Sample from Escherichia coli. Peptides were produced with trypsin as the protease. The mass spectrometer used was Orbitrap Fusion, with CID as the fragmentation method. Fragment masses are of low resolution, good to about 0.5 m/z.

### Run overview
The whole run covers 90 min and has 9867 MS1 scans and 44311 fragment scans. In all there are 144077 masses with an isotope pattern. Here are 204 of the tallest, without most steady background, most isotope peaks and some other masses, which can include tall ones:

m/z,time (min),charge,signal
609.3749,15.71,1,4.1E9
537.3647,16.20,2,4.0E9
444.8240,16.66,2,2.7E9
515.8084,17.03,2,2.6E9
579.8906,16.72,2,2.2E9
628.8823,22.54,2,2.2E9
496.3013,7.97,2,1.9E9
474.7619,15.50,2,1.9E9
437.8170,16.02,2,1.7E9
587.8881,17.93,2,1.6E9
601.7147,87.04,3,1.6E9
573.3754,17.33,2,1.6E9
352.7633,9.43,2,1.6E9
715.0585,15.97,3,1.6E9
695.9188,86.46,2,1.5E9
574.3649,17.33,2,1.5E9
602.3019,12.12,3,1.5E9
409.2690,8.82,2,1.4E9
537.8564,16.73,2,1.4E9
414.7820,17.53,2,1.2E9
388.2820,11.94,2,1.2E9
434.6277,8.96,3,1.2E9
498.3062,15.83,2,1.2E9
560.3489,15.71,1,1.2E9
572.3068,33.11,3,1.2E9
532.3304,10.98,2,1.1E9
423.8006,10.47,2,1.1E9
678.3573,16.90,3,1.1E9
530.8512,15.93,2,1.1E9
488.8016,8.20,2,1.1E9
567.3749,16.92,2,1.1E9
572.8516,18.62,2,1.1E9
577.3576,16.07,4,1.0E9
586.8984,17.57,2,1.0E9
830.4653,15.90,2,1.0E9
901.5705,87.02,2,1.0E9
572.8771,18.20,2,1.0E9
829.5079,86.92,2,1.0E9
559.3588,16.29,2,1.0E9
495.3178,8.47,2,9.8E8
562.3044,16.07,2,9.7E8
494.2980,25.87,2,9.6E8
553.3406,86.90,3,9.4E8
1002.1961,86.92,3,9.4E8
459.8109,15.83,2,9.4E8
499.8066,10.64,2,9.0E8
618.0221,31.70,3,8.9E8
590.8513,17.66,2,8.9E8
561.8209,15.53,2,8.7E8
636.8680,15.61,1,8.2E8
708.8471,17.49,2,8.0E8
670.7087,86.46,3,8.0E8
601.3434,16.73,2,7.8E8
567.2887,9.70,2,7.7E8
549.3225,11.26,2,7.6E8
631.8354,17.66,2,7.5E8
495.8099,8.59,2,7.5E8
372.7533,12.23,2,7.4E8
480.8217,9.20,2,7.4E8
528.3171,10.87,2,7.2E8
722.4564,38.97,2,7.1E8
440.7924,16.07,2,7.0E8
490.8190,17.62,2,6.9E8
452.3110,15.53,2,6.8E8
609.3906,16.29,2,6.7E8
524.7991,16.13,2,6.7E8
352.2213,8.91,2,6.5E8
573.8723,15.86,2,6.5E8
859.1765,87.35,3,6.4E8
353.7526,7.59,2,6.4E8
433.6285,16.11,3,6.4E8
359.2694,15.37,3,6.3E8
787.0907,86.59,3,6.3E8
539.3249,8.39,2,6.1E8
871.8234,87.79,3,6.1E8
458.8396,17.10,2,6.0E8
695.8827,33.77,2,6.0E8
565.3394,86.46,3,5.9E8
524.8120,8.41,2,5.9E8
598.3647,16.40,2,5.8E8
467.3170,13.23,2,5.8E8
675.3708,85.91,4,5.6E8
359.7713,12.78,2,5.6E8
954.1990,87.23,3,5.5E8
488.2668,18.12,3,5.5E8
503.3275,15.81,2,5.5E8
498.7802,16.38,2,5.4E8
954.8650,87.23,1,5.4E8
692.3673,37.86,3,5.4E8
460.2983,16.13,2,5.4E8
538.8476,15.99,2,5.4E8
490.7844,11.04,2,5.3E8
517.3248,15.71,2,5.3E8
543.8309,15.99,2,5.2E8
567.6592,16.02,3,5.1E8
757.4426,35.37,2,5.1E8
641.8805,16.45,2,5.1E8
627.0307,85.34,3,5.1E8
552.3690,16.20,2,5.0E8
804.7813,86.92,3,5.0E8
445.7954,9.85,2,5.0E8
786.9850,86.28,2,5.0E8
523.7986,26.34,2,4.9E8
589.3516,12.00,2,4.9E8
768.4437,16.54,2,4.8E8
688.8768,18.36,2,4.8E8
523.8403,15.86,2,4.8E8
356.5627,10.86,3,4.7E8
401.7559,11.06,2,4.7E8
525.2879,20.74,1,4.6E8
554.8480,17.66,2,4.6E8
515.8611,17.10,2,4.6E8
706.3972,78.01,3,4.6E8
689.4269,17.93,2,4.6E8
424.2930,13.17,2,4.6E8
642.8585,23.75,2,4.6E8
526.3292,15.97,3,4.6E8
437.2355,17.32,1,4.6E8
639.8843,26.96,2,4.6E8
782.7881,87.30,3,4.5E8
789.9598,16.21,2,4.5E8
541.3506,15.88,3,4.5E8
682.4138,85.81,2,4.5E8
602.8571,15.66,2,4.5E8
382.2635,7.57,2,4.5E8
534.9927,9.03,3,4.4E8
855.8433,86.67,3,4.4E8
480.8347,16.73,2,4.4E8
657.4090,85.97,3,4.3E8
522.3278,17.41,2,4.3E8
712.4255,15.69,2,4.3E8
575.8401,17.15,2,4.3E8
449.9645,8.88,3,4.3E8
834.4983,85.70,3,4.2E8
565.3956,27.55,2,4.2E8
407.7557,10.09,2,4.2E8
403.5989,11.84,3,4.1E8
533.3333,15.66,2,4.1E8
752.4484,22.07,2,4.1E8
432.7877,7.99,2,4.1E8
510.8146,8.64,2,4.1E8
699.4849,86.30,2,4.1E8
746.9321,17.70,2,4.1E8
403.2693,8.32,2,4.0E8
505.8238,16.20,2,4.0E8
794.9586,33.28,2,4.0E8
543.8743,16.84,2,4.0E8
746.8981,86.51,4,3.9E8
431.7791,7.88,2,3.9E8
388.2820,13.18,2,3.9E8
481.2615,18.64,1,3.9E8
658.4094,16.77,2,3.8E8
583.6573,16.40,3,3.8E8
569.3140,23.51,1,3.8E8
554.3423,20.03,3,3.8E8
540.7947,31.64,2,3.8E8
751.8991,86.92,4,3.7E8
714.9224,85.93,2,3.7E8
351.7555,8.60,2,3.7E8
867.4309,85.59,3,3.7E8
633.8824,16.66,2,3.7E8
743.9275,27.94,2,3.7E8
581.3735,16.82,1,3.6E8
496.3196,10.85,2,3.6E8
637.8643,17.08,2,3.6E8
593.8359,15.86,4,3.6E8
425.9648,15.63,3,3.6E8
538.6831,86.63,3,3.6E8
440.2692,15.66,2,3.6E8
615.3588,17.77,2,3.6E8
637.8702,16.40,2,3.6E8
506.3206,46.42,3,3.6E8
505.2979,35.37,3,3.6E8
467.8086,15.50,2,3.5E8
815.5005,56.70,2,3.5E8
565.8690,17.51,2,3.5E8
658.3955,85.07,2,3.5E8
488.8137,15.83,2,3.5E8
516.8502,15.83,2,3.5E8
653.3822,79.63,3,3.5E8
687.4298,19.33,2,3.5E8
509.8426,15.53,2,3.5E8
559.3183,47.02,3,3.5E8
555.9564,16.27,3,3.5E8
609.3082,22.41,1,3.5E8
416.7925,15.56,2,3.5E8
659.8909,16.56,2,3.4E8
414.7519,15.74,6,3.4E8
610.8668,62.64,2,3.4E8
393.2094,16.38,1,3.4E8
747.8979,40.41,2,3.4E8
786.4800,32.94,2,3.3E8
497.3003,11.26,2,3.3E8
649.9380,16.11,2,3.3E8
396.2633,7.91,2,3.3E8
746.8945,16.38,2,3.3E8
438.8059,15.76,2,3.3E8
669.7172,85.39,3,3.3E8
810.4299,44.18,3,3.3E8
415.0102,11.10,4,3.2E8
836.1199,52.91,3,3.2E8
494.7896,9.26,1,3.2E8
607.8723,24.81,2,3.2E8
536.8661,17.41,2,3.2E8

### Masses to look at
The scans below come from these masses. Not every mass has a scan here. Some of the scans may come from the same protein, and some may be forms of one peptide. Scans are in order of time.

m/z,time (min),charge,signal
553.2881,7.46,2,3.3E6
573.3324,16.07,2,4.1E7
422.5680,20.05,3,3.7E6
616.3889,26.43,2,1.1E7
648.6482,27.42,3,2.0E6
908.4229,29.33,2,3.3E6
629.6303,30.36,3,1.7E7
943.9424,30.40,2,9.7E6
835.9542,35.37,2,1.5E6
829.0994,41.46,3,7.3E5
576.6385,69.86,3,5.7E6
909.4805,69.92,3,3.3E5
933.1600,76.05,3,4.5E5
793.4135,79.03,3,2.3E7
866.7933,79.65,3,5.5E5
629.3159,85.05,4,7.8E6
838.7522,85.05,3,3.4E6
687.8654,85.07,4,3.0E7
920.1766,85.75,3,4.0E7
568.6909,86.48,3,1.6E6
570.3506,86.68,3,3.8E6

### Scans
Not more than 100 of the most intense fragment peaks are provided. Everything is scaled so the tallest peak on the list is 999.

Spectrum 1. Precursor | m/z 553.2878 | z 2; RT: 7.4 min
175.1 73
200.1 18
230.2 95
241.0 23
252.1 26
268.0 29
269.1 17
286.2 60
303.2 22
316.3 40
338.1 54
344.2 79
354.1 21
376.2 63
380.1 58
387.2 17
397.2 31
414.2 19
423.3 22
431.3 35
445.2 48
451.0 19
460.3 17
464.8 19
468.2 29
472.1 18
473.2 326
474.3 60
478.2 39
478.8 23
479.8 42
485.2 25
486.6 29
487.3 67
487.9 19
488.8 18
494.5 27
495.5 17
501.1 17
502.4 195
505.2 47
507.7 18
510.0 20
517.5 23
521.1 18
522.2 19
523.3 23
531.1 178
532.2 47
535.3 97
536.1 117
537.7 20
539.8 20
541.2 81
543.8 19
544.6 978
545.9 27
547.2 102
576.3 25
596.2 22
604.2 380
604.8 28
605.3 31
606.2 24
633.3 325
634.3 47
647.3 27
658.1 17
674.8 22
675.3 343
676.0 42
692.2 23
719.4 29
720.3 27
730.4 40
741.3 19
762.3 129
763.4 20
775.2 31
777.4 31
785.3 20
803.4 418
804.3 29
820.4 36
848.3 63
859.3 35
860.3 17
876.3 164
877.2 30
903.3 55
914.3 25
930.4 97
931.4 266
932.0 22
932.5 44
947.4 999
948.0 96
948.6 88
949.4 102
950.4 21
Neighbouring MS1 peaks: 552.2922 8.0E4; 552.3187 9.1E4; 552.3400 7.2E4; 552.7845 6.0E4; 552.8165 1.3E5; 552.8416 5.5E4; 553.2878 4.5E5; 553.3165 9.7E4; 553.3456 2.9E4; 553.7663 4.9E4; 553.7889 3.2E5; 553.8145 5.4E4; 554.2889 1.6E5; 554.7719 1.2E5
Best match: [+229.1629]-NEMAQQR
Est. probability: 99%
Protein: L-glyceraldehyde 3-phosphate reductase (gpr, Q46851)
Fragment ions:
544.6,p-H2O^2+
803.4,b_5
604.2,b_3
675.3,b_4
473.2,b_2
633.3,y_5
931.4,b_6
502.4,y_4
762.3,y_6
344.2,b_1
175.1,y_1
474.3,b_2 isotope
445.2,a_2
634.3,y_5 isotope
431.3,y_3
804.3,b_5 isotope
647.3,a_4
914.3,b_6-NH3
576.3,a_3
485.2,y_4-NH3
303.2,y_2
763.4,y_6 isotope

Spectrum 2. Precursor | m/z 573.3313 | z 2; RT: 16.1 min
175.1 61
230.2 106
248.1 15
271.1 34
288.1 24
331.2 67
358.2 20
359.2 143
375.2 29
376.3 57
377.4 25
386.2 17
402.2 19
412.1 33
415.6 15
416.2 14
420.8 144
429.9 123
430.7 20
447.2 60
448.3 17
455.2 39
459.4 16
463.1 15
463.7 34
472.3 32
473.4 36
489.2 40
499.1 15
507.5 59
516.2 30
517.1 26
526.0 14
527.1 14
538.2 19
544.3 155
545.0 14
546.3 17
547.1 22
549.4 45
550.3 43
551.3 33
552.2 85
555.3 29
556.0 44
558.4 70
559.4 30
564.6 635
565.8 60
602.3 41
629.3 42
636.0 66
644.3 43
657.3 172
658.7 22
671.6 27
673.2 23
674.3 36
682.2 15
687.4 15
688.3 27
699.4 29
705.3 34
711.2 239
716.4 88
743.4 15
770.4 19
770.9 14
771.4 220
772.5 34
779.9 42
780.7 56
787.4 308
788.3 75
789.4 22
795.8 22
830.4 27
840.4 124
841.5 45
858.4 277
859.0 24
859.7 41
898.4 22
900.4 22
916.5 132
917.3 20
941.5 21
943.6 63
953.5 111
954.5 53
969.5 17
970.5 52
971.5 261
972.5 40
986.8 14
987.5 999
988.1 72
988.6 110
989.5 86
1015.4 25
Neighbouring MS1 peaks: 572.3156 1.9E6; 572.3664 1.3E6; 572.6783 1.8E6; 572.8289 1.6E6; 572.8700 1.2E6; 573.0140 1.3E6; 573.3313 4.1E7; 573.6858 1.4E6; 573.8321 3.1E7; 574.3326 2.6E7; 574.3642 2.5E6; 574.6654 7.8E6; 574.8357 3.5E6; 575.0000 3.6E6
Best match: [+229.1629]-EANLNSLR
Est. probability: 99%
Protein: L-glyceraldehyde 3-phosphate reductase (gpr, Q46851)
Fragment ions:
564.6,p-H2O^2+
787.4,y_7
858.4,b_6
971.5,b_7
771.4,b_5
657.3,b_4
544.3,b_3
359.2,b_1
840.4,b_6-H2O
953.5,b_7-H2O
716.4,y_6
788.3,y_7 isotope
331.2,a_1
175.1,y_1
602.3,y_5
489.2,y_4
972.5,b_7 isotope
271.1,y_2-NH3
772.5,b_5 isotope
472.3,y_4-NH3
516.2,a_3
375.2,y_3
699.4,y_6-NH3
830.4,a_6
288.1,y_2
358.2,y_3-NH3

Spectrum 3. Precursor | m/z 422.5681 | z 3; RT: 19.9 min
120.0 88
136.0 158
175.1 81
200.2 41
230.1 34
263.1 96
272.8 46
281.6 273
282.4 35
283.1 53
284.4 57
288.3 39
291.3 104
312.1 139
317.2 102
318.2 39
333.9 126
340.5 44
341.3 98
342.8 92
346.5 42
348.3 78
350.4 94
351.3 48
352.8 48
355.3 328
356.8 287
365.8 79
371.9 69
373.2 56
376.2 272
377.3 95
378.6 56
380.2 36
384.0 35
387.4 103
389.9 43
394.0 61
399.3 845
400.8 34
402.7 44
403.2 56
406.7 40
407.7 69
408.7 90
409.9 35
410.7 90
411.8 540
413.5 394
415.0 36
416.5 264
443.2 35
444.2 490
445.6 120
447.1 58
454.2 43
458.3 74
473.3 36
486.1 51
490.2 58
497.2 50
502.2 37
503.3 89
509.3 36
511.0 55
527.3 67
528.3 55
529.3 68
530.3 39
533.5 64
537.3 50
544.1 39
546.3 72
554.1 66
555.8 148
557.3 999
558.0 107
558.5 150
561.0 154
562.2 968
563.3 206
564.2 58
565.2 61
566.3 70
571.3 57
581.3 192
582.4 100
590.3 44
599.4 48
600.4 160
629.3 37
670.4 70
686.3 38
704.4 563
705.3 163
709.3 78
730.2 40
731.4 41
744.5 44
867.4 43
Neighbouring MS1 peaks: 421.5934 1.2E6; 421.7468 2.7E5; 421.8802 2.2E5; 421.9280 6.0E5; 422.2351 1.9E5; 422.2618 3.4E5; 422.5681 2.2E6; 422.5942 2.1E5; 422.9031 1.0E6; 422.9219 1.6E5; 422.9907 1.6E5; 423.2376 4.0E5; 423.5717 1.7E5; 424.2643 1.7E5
Best match: [+229.1629]-VDIFYSHR
Est. probability: 99%
Protein: L-glyceraldehyde 3-phosphate reductase (gpr, Q46851)
Fragment ions:
557.3,b_3
562.2,y_4
399.3,y_3
704.4,b_4
411.8,y_6^2+
444.2,b_2
355.3,y_5^2+
281.6,y_4^2+
563.3,y_4 isotope
705.3,b_4 isotope
136.0,immonium Y
312.1,y_2
120.0,immonium F
175.1,y_1
709.3,y_5
546.3,b_7^2+
867.4,b_5

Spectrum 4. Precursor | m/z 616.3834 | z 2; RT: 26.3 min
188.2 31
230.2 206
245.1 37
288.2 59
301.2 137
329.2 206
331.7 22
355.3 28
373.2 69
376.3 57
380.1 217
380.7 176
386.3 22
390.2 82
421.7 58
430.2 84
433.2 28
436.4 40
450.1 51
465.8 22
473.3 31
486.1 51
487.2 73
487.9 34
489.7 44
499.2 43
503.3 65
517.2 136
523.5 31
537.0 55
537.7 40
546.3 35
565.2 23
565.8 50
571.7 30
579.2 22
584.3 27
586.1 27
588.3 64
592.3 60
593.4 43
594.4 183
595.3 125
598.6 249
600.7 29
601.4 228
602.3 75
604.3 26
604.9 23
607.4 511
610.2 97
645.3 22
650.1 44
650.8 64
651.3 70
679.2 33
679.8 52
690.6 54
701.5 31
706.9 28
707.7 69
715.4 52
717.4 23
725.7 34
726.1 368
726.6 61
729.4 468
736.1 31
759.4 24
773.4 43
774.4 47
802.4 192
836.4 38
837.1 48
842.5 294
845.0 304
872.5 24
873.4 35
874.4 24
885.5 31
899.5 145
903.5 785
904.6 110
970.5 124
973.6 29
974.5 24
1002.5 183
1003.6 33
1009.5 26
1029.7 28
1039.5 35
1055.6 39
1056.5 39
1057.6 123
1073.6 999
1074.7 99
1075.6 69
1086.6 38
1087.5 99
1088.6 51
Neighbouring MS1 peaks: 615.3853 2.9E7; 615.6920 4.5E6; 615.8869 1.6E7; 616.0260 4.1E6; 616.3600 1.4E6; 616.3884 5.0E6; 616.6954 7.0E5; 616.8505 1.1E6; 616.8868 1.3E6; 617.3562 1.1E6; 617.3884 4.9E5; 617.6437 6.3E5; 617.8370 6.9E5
Best match: [+229.1629]-VTSVLIGASR
Est. probability: 98%
Protein: L-glyceraldehyde 3-phosphate reductase (gpr, Q46851)
Fragment ions:
903.5,y_9
607.4,p-H2O^2+
729.4,b_5
842.5,b_6
329.2,b_1
802.4,y_8
899.5,b_7
301.2,a_1
517.2,b_3
970.5,b_8
1057.6,b_9
904.6,y_9 isotope
430.2,b_2
390.2,y_4
503.3,y_5
715.4,y_7
245.1,y_2-NH3
1039.5,b_9-H2O
885.5,y_9-H2O
701.5,a_5
1029.7,a_9

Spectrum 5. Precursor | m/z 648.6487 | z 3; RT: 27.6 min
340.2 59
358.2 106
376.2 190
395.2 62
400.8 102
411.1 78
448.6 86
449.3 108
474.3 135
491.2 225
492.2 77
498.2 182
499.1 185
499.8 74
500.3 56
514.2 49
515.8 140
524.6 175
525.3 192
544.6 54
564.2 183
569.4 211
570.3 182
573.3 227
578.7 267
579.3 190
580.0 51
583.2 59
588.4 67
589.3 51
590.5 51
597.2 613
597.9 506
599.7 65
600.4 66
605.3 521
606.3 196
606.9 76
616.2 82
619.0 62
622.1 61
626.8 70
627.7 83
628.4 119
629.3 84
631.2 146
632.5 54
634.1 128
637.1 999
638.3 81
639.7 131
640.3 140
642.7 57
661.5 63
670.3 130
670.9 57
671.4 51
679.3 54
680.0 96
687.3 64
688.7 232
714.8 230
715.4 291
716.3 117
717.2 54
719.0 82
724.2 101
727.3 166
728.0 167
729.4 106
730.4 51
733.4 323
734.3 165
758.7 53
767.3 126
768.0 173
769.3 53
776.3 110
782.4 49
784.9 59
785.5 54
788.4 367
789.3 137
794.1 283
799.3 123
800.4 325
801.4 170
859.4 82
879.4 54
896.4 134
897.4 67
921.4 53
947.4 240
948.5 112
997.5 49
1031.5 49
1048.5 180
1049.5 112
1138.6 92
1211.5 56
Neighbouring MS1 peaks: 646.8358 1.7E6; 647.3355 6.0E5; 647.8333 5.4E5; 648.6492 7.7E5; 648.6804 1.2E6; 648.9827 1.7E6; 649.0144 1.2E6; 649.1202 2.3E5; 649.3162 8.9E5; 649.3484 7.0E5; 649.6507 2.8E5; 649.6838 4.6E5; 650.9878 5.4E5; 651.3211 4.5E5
Best match: [+229.1629]-VDENTPMEETASALAH
Est. probability: 90%
Protein: L-glyceraldehyde 3-phosphate reductase (gpr, Q46851)
Fragment ions:
788.4,b_5
794.1,b_13-H2O^2+
578.7,y_11^2+
573.3,b_3 or b_8^2+
569.4,y_6
498.2,y_5
789.3,b_5 isotope
670.3,y_7
767.3,b_12^2+
799.3,y_8
859.4,b_14^2+
411.1,y_4
687.3,b_4
340.2,y_3

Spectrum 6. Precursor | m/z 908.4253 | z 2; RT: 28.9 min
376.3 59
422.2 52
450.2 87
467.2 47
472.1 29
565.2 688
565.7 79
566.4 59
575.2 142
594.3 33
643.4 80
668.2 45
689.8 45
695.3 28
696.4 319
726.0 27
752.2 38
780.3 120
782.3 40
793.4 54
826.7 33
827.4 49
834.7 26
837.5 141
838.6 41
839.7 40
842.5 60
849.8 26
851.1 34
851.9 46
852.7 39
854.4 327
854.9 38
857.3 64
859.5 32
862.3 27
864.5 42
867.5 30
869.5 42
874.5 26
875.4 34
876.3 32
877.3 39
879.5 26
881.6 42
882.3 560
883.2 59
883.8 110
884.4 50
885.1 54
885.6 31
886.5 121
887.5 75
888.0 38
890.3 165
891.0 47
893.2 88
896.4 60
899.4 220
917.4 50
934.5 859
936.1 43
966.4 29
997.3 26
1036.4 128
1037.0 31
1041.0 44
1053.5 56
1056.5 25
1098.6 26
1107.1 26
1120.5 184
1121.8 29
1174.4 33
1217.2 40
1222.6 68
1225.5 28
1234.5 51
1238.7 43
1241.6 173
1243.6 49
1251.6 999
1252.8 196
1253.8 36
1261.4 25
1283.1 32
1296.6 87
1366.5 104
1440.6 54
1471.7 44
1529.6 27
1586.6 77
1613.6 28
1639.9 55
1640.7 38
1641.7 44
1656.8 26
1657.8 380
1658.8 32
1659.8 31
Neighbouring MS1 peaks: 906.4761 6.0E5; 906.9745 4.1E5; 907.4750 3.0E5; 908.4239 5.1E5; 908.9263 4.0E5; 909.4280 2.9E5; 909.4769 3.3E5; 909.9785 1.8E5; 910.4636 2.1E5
Best match: [+229.1629]-GYDMWPGPYGSGGSR
Est. probability: 99%
Protein: L-glyceraldehyde 3-phosphate reductase (gpr, Q46851)
Fragment ions:
1251.6,y_12
934.5,y_10
565.2,b_3
882.3,b_5
854.4,a_5
696.4,b_4
899.4,p-H2O^2+
1252.8,y_12 isotope
1120.5,y_11
837.5,y_9
1036.4,b_7
780.3,y_8
1366.5,y_13
450.2,b_2
1296.6,b_9
376.3,y_4
883.2,b_5 isotope
1440.6,b_11
422.2,a_2
1234.5,y_12-NH3
917.4,y_10-NH3
1641.7,b_14
864.5,b_5-H2O
838.6,y_9 isotope
1529.6,y_14

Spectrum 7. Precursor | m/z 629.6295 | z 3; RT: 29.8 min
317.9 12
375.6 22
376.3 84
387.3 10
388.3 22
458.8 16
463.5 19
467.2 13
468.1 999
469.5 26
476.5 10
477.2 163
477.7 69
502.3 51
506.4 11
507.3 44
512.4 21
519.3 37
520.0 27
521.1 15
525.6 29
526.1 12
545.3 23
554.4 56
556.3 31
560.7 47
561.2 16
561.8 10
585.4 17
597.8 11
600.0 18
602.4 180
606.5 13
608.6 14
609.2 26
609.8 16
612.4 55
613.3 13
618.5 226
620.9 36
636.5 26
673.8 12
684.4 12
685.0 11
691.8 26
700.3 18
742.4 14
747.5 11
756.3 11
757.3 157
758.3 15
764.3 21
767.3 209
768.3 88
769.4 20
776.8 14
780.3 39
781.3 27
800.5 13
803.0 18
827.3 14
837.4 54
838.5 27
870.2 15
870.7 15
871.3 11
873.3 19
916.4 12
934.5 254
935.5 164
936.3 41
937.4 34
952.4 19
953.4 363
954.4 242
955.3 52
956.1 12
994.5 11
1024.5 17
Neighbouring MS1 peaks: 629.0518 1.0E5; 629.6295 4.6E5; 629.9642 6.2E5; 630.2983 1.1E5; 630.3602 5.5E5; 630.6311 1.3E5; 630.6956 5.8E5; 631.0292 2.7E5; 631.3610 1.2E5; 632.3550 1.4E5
Against scan 6, this peptide measures about 71.03 Da heavier. Shared peaks include that scan's y_4, y_9 and y_10. Moved by the same mass: that scan's b_4 to 767.3 (b_5 here), b_5 to 953.4 (b_6 here).
Best match: [+229.1629]-AGYDMWPGPYGSGGSR
Est. probability: 99%
Protein: L-glyceraldehyde 3-phosphate reductase (gpr, Q46851)
Fragment ions:
468.1,y_10^2+
953.4,b_6
934.5,y_10
954.4,b_6 isotope
767.3,b_5
477.2,b_6^2+
768.3,b_5 isotope
376.3,y_4
554.4,b_8^2+
837.4,y_9
502.3,y_6-H2O
560.7,y_11^2+
838.5,y_9 isotope
545.3,b_8-H2O^2+

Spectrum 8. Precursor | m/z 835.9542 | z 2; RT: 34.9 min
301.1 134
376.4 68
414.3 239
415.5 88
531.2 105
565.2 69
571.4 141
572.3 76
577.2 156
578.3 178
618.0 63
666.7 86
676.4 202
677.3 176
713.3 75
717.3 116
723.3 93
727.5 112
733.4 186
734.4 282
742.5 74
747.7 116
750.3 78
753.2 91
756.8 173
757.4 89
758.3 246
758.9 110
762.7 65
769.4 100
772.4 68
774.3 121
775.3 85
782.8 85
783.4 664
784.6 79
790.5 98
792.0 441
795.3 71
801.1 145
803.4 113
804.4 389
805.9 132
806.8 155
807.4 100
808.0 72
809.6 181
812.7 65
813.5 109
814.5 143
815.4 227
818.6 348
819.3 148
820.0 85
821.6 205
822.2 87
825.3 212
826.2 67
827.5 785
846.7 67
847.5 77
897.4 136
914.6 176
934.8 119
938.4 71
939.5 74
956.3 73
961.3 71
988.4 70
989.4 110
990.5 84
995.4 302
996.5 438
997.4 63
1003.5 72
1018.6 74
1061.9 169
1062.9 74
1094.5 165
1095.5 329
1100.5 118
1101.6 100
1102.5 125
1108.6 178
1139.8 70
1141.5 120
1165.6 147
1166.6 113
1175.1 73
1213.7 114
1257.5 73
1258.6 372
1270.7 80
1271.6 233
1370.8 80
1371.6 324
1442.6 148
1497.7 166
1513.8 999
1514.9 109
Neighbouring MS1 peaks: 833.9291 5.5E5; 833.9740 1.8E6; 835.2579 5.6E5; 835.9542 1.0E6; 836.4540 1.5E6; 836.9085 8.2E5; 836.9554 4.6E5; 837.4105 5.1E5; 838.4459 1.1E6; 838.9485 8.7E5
Best match: [+229.1629]-ALYVGISSYSPER
Est. probability: 99%
Protein: L-glyceraldehyde 3-phosphate reductase (gpr, Q46851)
Fragment ions:
995.4,y_9
414.3,b_2
825.3,y_7
676.4,b_4
733.4,b_5
1094.5,y_10
577.2,b_3
1165.6,b_9-H2O
301.1,b_1
1166.6,b_9-H2O isotope
1270.7,b_10
1370.8,y_12
1257.5,y_11
1003.5,b_8-NH3
938.4,y_8
826.2,y_7 isotope
846.7,b_6

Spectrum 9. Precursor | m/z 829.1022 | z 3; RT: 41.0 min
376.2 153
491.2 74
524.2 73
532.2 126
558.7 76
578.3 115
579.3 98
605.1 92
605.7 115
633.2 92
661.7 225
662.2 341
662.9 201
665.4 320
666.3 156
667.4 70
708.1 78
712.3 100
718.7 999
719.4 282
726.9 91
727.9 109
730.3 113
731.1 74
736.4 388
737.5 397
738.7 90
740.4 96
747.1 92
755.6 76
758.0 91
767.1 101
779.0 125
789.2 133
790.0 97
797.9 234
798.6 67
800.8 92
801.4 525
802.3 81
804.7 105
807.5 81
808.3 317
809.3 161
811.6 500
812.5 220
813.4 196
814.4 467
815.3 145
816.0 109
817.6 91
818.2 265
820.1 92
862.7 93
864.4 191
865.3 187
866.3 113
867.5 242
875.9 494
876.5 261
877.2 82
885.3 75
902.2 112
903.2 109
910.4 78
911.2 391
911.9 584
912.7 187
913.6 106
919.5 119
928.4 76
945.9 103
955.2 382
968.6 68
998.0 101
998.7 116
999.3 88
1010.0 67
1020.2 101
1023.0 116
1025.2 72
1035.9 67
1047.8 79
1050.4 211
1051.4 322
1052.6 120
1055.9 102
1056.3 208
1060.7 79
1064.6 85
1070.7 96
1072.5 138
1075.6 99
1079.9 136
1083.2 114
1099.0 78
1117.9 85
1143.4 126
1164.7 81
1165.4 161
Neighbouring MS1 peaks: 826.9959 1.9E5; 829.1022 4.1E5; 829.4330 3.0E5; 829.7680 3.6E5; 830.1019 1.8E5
Best match: [+229.1629]-DQHIADGELNLWQASSDK[+229.1629]
Est. probability: 99%
Protein: L-glyceraldehyde 3-phosphate reductase (gpr, Q46851)
Fragment ions:
718.7,b_11^2+
811.6,b_12^2+
875.9,b_13^2+
911.2,b_14^2+
736.4,y_5
662.2,b_10^2+
665.4,y_4
1050.4,y_7
864.4,y_6
666.3,y_4 isotope
376.2,y_1
789.2,y_12^2+
578.3,y_3
998.0,b_16^2+ or y_16-H2O^2+
605.1,b_9^2+
491.2,y_2

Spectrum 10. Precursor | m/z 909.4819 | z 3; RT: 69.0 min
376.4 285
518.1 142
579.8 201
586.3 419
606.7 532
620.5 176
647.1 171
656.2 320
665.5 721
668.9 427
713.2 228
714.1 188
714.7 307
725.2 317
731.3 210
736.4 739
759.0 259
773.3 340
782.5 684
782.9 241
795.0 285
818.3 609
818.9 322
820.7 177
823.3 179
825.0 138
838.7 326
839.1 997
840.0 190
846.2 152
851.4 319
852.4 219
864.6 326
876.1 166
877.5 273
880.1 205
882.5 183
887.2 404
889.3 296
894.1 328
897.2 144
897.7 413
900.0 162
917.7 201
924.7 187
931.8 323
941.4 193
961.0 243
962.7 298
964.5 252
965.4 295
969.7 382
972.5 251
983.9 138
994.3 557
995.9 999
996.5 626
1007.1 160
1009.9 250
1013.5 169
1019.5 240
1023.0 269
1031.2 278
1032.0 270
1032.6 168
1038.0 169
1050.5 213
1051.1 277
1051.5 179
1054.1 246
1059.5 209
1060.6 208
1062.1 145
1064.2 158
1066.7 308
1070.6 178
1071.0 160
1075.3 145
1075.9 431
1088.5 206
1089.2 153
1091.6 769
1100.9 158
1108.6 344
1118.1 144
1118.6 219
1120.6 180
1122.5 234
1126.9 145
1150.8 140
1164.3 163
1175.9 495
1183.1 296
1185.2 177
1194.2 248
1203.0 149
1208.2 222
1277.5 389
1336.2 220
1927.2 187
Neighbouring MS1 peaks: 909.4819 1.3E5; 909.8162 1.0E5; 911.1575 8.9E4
Compared with scan 9, the neutral mass is about 241.14 Da heavier. Recurring here: that scan's y_1, y_4, y_5, y_6 and y_7. Shifted by that mass, divided by the ion's charge: that scan's b_9^2+ to 725.2 (b_11^2+ here), b_10^2+ to 782.5 (b_12^2+ here), b_11^2+ to 839.1 (b_13^2+ here), b_12^2+ to 931.8 (b_14^2+ here), b_14^2+ to 1032.0 (b_16^2+ here).
Best match: [+229.1629]-QIDQHIADGELNLWQASSDK[+229.1629]
Est. probability: 99%
Protein: L-glyceraldehyde 3-phosphate reductase (gpr, Q46851)
Fragment ions:
995.9,b_15^2+
839.1,b_13^2+
736.4,y_5
665.5,y_4
782.5,b_12^2+
1175.9,b_19^2+
668.9,b_10^2+
586.3,b_3
1277.5,y_9
864.6,y_6
931.8,b_14^2+
851.4,b_5
725.2,b_11^2+
714.7,y_17^3+
376.4,y_1
1032.0,b_16^2+
964.5,b_6
1118.6,b_18^2+
852.4,b_5 isotope
1050.5,y_7
1185.2,y_19^2+
1032.6,y_7-H2O
1071.0,y_17^2+
1007.1,y_16^2+
1075.3,b_17^2+
1150.8,b_8

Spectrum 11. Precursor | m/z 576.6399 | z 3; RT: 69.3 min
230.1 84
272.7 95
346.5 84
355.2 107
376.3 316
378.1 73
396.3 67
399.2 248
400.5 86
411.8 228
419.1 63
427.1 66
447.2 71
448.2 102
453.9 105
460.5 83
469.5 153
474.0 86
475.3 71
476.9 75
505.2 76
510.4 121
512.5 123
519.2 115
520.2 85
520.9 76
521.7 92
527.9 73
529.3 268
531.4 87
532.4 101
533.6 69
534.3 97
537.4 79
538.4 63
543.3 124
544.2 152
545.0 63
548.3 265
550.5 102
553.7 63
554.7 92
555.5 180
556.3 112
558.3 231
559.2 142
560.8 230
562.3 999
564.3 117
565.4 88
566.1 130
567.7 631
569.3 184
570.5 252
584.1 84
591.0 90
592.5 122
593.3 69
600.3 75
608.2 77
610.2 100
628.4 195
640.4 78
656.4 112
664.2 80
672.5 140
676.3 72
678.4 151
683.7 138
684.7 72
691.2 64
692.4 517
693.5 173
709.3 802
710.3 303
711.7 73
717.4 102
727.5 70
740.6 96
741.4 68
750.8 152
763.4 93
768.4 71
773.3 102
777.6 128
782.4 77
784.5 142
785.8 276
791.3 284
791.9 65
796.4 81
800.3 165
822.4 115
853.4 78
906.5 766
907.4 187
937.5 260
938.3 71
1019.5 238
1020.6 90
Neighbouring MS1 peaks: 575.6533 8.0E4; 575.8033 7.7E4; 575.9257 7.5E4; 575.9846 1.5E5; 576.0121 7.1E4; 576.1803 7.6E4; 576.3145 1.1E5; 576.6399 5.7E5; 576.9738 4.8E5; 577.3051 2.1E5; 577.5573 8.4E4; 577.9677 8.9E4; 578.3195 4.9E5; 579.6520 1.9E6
Relative to scan 3, the neutral mass is about 462.22 Da heavier. The peaks in common include scan 3's y_3, y_4, y_5 and y_6^2+. Shifted by that mass, divided by the ion's charge: that scan's b_2 to 906.5 (b_6 here), b_7^2+ to 777.6 (b_11^2+ here).
Best match: [+229.1629]-GLEYVDIFYSHR
Est. probability: 99%
Protein: L-glyceraldehyde 3-phosphate reductase (gpr, Q46851)
Fragment ions:
562.3,y_4
709.3,y_5
906.5,b_6
692.4,b_4
710.3,y_5 isotope
529.3,b_3
937.5,y_7
399.2,y_3
1019.5,b_7 or y_8-NH3
411.8,y_6^2+
907.4,b_6 isotope
693.5,b_4 isotope
469.5,y_7^2+
777.6,b_11^2+
822.4,y_6
453.9,b_6^2+
763.4,a_5
584.1,b_8^2+
600.3,y_9^2+
938.3,y_7 isotope
768.4,b_11-H2O^2+
691.2,y_5-H2O

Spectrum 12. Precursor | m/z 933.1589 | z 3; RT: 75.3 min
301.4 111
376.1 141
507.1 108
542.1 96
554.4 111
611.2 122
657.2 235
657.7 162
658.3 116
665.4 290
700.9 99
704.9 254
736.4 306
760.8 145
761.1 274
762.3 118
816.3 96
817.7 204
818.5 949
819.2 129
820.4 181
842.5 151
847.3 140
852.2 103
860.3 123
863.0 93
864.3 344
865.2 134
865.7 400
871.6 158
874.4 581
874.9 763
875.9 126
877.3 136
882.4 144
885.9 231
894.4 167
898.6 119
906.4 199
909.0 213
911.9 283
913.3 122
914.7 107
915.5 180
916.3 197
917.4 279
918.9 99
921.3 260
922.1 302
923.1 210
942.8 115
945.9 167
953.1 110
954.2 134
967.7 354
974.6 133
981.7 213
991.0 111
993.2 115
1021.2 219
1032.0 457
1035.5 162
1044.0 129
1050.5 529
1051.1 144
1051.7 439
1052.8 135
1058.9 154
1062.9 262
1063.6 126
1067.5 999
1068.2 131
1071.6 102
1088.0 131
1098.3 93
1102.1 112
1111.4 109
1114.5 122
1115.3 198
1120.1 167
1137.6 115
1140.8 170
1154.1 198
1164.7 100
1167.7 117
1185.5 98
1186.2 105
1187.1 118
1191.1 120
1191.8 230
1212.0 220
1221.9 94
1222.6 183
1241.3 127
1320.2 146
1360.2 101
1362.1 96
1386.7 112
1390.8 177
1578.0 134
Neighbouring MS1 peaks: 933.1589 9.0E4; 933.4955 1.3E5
Compared with scan 10, the neutral mass is about 71.03 Da heavier. Shared peaks include that scan's y_1, y_4, y_5, y_6 and y_7. Shifted by that mass, divided by the ion's charge: scan 10's b_3 to 657.2 (b_4 here), b_6 to 1035.5 (b_7 here), b_12^2+ to 817.7 (b_13^2+ here), b_13^2+ to 874.9 (b_14^2+ here), b_14^2+ to 967.7 (b_15^2+ here).
Best match: [+229.1629]-AQIDQHIADGELNLWQASSDK[+229.1629]
Est. probability: 99%
Protein: L-glyceraldehyde 3-phosphate reductase (gpr, Q46851)
Fragment ions:
1067.5,b_17^2+
874.9,b_14^2+
1050.5,y_7
967.7,b_15^2+
864.3,y_6
736.4,y_5
665.4,y_4
657.2,b_4
817.7,b_13^2+
1154.1,b_19^2+
1390.8,y_10
1035.5,b_7
760.8,b_12^2+ or y_11^2+
376.1,y_1
847.3,y_6-NH3
865.2,y_6 isotope
611.2,b_9^2+
542.1,b_3

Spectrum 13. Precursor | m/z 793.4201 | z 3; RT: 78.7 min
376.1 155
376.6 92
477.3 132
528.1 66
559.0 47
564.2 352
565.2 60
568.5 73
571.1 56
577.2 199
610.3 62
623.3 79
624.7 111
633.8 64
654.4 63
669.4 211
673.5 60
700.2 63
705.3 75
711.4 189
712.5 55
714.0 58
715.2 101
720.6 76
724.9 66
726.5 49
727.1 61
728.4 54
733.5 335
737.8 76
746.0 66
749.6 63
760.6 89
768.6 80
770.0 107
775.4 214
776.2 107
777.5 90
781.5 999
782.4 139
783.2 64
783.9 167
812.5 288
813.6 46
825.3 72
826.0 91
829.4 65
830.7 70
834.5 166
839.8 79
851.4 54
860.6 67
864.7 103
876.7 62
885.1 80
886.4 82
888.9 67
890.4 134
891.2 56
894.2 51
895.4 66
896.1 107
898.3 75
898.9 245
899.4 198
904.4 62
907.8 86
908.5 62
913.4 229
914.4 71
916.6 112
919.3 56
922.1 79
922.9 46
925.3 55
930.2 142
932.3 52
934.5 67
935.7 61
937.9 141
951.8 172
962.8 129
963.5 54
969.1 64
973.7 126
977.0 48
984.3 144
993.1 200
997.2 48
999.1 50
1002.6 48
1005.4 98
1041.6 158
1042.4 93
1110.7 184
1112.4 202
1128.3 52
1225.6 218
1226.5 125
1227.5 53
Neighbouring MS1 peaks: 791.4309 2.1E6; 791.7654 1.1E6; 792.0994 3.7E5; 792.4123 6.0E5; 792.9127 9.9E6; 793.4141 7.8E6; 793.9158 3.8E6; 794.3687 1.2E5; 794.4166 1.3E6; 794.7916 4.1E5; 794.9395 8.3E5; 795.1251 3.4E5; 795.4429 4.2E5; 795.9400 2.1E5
Best match: AEQLEENVQALNNLTFSTK[+229.1629]
Est. probability: 99%
Protein: L-glyceraldehyde 3-phosphate reductase (gpr, Q46851)
Fragment ions:
564.2,y_3
733.5,y_11^2+
812.5,y_5
913.4,b_8
1225.6,b_11
669.4,y_10^2+
1112.4,b_10
993.1,b_18-H2O^2+
711.4,y_4
951.8,b_17^2+
783.9,b_14^2+
834.5,b_15^2+
1041.6,b_9
376.1,y_1
477.3,y_2
1226.5,b_11 isotope
1042.4,b_9 isotope
914.4,b_8 isotope
969.1,y_15^2+
633.8,y_9^2+
700.2,b_6
565.2,y_3 isotope
712.5,y_4 isotope
813.6,y_5 isotope

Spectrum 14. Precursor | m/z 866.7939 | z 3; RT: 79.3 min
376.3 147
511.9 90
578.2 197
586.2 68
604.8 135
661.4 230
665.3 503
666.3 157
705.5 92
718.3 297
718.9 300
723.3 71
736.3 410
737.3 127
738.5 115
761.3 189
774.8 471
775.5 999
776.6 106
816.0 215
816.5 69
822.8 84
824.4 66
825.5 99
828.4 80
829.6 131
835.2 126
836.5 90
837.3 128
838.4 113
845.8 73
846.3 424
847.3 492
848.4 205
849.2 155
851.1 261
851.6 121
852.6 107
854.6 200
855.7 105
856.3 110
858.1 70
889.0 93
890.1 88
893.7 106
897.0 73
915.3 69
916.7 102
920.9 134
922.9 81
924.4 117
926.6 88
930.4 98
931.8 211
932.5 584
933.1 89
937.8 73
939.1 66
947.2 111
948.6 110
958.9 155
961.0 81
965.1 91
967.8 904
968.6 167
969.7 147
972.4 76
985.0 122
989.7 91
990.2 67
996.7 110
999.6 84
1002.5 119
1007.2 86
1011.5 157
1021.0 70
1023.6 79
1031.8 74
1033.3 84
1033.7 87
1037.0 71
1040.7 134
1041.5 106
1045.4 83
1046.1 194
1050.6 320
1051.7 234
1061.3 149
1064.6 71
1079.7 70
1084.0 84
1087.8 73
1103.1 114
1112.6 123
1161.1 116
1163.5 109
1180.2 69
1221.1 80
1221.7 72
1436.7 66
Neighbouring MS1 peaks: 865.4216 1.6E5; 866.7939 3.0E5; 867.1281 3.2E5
Relative to scan 9, this peptide measures about 113.08 Da heavier. The peaks in common include that scan's y_1, y_3, y_4, y_5 and y_7. Shifted by that mass, divided by the ion's charge: that scan's b_9^2+ to 661.4 (b_10^2+ here), b_10^2+ to 718.9 (b_11^2+ here), b_11^2+ to 774.8 (b_12^2+ here), b_13^2+ to 932.5 (b_14^2+ here), b_14^2+ to 967.8 (b_15^2+ here).
Best match: [+229.1629]-IDQHIADGELNLWQASSDK[+229.1629]
Est. probability: 99%
Protein: L-glyceraldehyde 3-phosphate reductase (gpr, Q46851)
Fragment ions:
967.8,b_15^2+
932.5,b_14^2+
665.3,y_4
847.3,y_6-NH3
774.8,b_12^2+
846.3,y_13^2+
736.3,y_5
1050.6,y_7
718.9,b_11^2+
1051.7,y_7 isotope
661.4,b_10^2+
848.4,y_6-NH3 isotope
578.2,y_3
666.3,y_4 isotope
376.3,y_1
604.8,b_9^2+
737.3,y_5 isotope
1163.5,y_8
836.5,b_5
511.9,b_7^2+
1007.2,y_16^2+
723.3,b_4
1079.7,b_8
586.2,b_3

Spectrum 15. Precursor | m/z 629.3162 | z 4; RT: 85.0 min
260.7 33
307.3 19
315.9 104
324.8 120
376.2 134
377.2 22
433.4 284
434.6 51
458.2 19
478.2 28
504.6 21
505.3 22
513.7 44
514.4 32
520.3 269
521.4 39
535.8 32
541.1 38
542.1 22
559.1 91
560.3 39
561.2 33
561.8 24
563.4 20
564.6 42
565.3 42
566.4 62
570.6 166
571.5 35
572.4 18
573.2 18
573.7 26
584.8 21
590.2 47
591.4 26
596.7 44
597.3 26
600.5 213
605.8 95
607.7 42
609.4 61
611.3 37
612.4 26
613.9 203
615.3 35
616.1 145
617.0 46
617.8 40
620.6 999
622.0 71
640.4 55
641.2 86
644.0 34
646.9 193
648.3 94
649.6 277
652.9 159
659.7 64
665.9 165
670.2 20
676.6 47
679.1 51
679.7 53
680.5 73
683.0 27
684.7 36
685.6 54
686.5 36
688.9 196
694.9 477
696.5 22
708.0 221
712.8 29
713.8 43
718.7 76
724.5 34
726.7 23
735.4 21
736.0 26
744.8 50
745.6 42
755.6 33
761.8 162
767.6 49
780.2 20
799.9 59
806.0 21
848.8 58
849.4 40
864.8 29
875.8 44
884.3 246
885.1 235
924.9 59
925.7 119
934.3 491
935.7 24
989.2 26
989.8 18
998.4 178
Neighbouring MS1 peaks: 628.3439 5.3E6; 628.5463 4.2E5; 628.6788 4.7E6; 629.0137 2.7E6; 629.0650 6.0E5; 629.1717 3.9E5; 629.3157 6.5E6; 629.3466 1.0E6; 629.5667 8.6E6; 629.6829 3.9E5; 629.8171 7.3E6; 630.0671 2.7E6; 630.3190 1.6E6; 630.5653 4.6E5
Best match: VDENTPMEETASALAHAVQSGK[+229.1629]
Est. probability: 99%
Protein: L-glyceraldehyde 3-phosphate reductase (gpr, Q46851)
Fragment ions:
620.6,y_16^3+
934.3,b_18^2+
433.4,y_2
649.6,y_11^2+
520.3,y_3
884.3,b_17^2+
998.4,b_19^2+
652.9,b_12^2+ or y_17^3+
376.2,y_1
324.8,y_4^2+
605.8,y_10^2+
648.3,y_4
559.1,b_5
521.4,y_3 isotope
560.3,b_5 isotope
377.2,y_1 isotope
458.2,b_4

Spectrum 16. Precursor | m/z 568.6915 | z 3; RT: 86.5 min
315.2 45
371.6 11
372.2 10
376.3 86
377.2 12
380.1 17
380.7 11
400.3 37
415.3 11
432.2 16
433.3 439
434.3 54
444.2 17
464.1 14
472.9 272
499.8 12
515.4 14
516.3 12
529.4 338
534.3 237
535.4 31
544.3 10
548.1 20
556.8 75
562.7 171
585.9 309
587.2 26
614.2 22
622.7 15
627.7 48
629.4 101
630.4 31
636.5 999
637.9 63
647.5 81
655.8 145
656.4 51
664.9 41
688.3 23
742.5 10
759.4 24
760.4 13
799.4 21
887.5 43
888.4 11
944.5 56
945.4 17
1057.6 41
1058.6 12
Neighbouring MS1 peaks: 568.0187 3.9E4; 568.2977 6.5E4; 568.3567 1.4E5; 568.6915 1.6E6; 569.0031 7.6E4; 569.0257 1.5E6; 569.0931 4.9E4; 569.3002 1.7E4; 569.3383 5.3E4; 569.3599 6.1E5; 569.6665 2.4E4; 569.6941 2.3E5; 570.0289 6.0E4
Best match: [+229.1629]-FTPLAQGLLTGK[+229.1629]
Est. probability: 99%
Protein: L-glyceraldehyde 3-phosphate reductase (gpr, Q46851)
Fragment ions:
636.5,b_10^2+
433.3,y_2
529.4,b_8^2+
585.9,b_9^2+
472.9,b_7^2+
534.3,y_3
562.7,p-H2O^3+
629.4,y_4-H2O
376.3,y_1
647.5,y_4
944.5,b_7
434.3,y_2 isotope
887.5,b_6
1057.6,b_8
400.3,y_6-H2O^2+
535.4,y_3 isotope
759.4,b_5
688.3,b_4
945.4,b_7 isotope
1058.6,b_8 isotope
888.4,b_6 isotope

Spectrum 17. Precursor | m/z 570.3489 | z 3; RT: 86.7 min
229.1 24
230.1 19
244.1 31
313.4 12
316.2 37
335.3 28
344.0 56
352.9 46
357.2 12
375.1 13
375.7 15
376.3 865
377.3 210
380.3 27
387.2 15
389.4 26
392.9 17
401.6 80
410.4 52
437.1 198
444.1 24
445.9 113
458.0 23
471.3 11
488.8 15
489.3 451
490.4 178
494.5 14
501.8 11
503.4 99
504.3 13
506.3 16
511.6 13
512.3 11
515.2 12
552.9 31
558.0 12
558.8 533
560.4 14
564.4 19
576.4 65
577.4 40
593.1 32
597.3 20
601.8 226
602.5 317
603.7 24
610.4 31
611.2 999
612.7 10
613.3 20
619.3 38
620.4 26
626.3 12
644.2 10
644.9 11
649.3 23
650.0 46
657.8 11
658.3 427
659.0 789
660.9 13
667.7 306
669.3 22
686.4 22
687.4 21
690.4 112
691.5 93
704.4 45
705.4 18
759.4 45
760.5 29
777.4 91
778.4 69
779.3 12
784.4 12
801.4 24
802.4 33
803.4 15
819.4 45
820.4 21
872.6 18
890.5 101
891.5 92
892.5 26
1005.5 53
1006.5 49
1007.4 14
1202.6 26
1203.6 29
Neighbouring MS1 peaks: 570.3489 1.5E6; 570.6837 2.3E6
Best match: [+229.1629]-YLLASLDQSLK[+229.1629]
Est. probability: 99%
Protein: L-glyceraldehyde 3-phosphate reductase (gpr, Q46851)
Fragment ions:
611.2,b_9^2+
376.3,y_1
659.0,y_10^2+
489.3,y_2
602.5,y_9^2+
667.7,b_10^2+
601.8,b_9-H2O^2+
377.3,y_1 isotope
437.1,b_6-H2O^2+
490.4,y_2 isotope
445.9,b_6^2+
690.4,b_4
890.5,b_6
503.4,b_7^2+
777.4,b_5
401.6,y_5-NH3^2+ or y_5-H2O^2+
576.4,y_3
1005.5,b_7
410.4,y_5^2+
704.4,y_4
759.4,b_5-H2O
819.4,y_5
619.3,b_3
802.4,y_5-NH3
380.3,b_5-H2O^2+
1202.6,b_9-H2O
801.4,y_5-H2O
686.4,y_4-H2O
820.4,y_5 isotope
705.4,y_4 isotope
803.4,y_5-NH3 isotope

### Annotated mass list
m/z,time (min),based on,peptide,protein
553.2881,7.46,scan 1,[+229.1629]-NEMAQQR,gpr
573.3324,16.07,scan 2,[+229.1629]-EANLNSLR,gpr
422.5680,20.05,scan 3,[+229.1629]-VDIFYSHR,gpr
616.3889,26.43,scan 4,[+229.1629]-VTSVLIGASR,gpr
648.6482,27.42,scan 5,[+229.1629]-VDENTPMEETASALAH,gpr
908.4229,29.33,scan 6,[+229.1629]-GYDMWPGPYGSGGSR,gpr
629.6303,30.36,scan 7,[+229.1629]-AGYDMWPGPYGSGGSR,gpr
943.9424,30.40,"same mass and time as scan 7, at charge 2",[+229.1629]-AGYDMWPGPYGSGGSR,gpr
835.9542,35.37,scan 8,[+229.1629]-ALYVGISSYSPER,gpr
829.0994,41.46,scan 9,[+229.1629]-DQHIADGELNLWQASSDK[+229.1629],gpr
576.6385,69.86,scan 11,[+229.1629]-GLEYVDIFYSHR,gpr
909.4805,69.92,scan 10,[+229.1629]-QIDQHIADGELNLWQASSDK[+229.1629],gpr
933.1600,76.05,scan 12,[+229.1629]-AQIDQHIADGELNLWQASSDK[+229.1629],gpr
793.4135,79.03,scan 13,AEQLEENVQALNNLTFSTK[+229.1629],gpr
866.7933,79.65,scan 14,[+229.1629]-IDQHIADGELNLWQASSDK[+229.1629],gpr
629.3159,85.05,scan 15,VDENTPMEETASALAHAVQSGK[+229.1629],gpr
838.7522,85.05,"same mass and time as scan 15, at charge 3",VDENTPMEETASALAHAVQSGK[+229.1629],gpr
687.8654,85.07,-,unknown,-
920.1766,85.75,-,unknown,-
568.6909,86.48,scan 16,[+229.1629]-FTPLAQGLLTGK[+229.1629],gpr
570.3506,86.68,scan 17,[+229.1629]-YLLASLDQSLK[+229.1629],gpr

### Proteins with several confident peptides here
- Scans 1, 2, 3, 4, 5, 6, 7, 8, 9, 10, 11, 12, 13, 14, 15, 16 and 17: 17 peptides of L-glyceraldehyde 3-phosphate reductase (gpr, Q46851). These scans cover residues 98-113, 115-125, 128-174, 222-233, 261-268, 271-277, 295-323 and 326-346 of its 346 residues.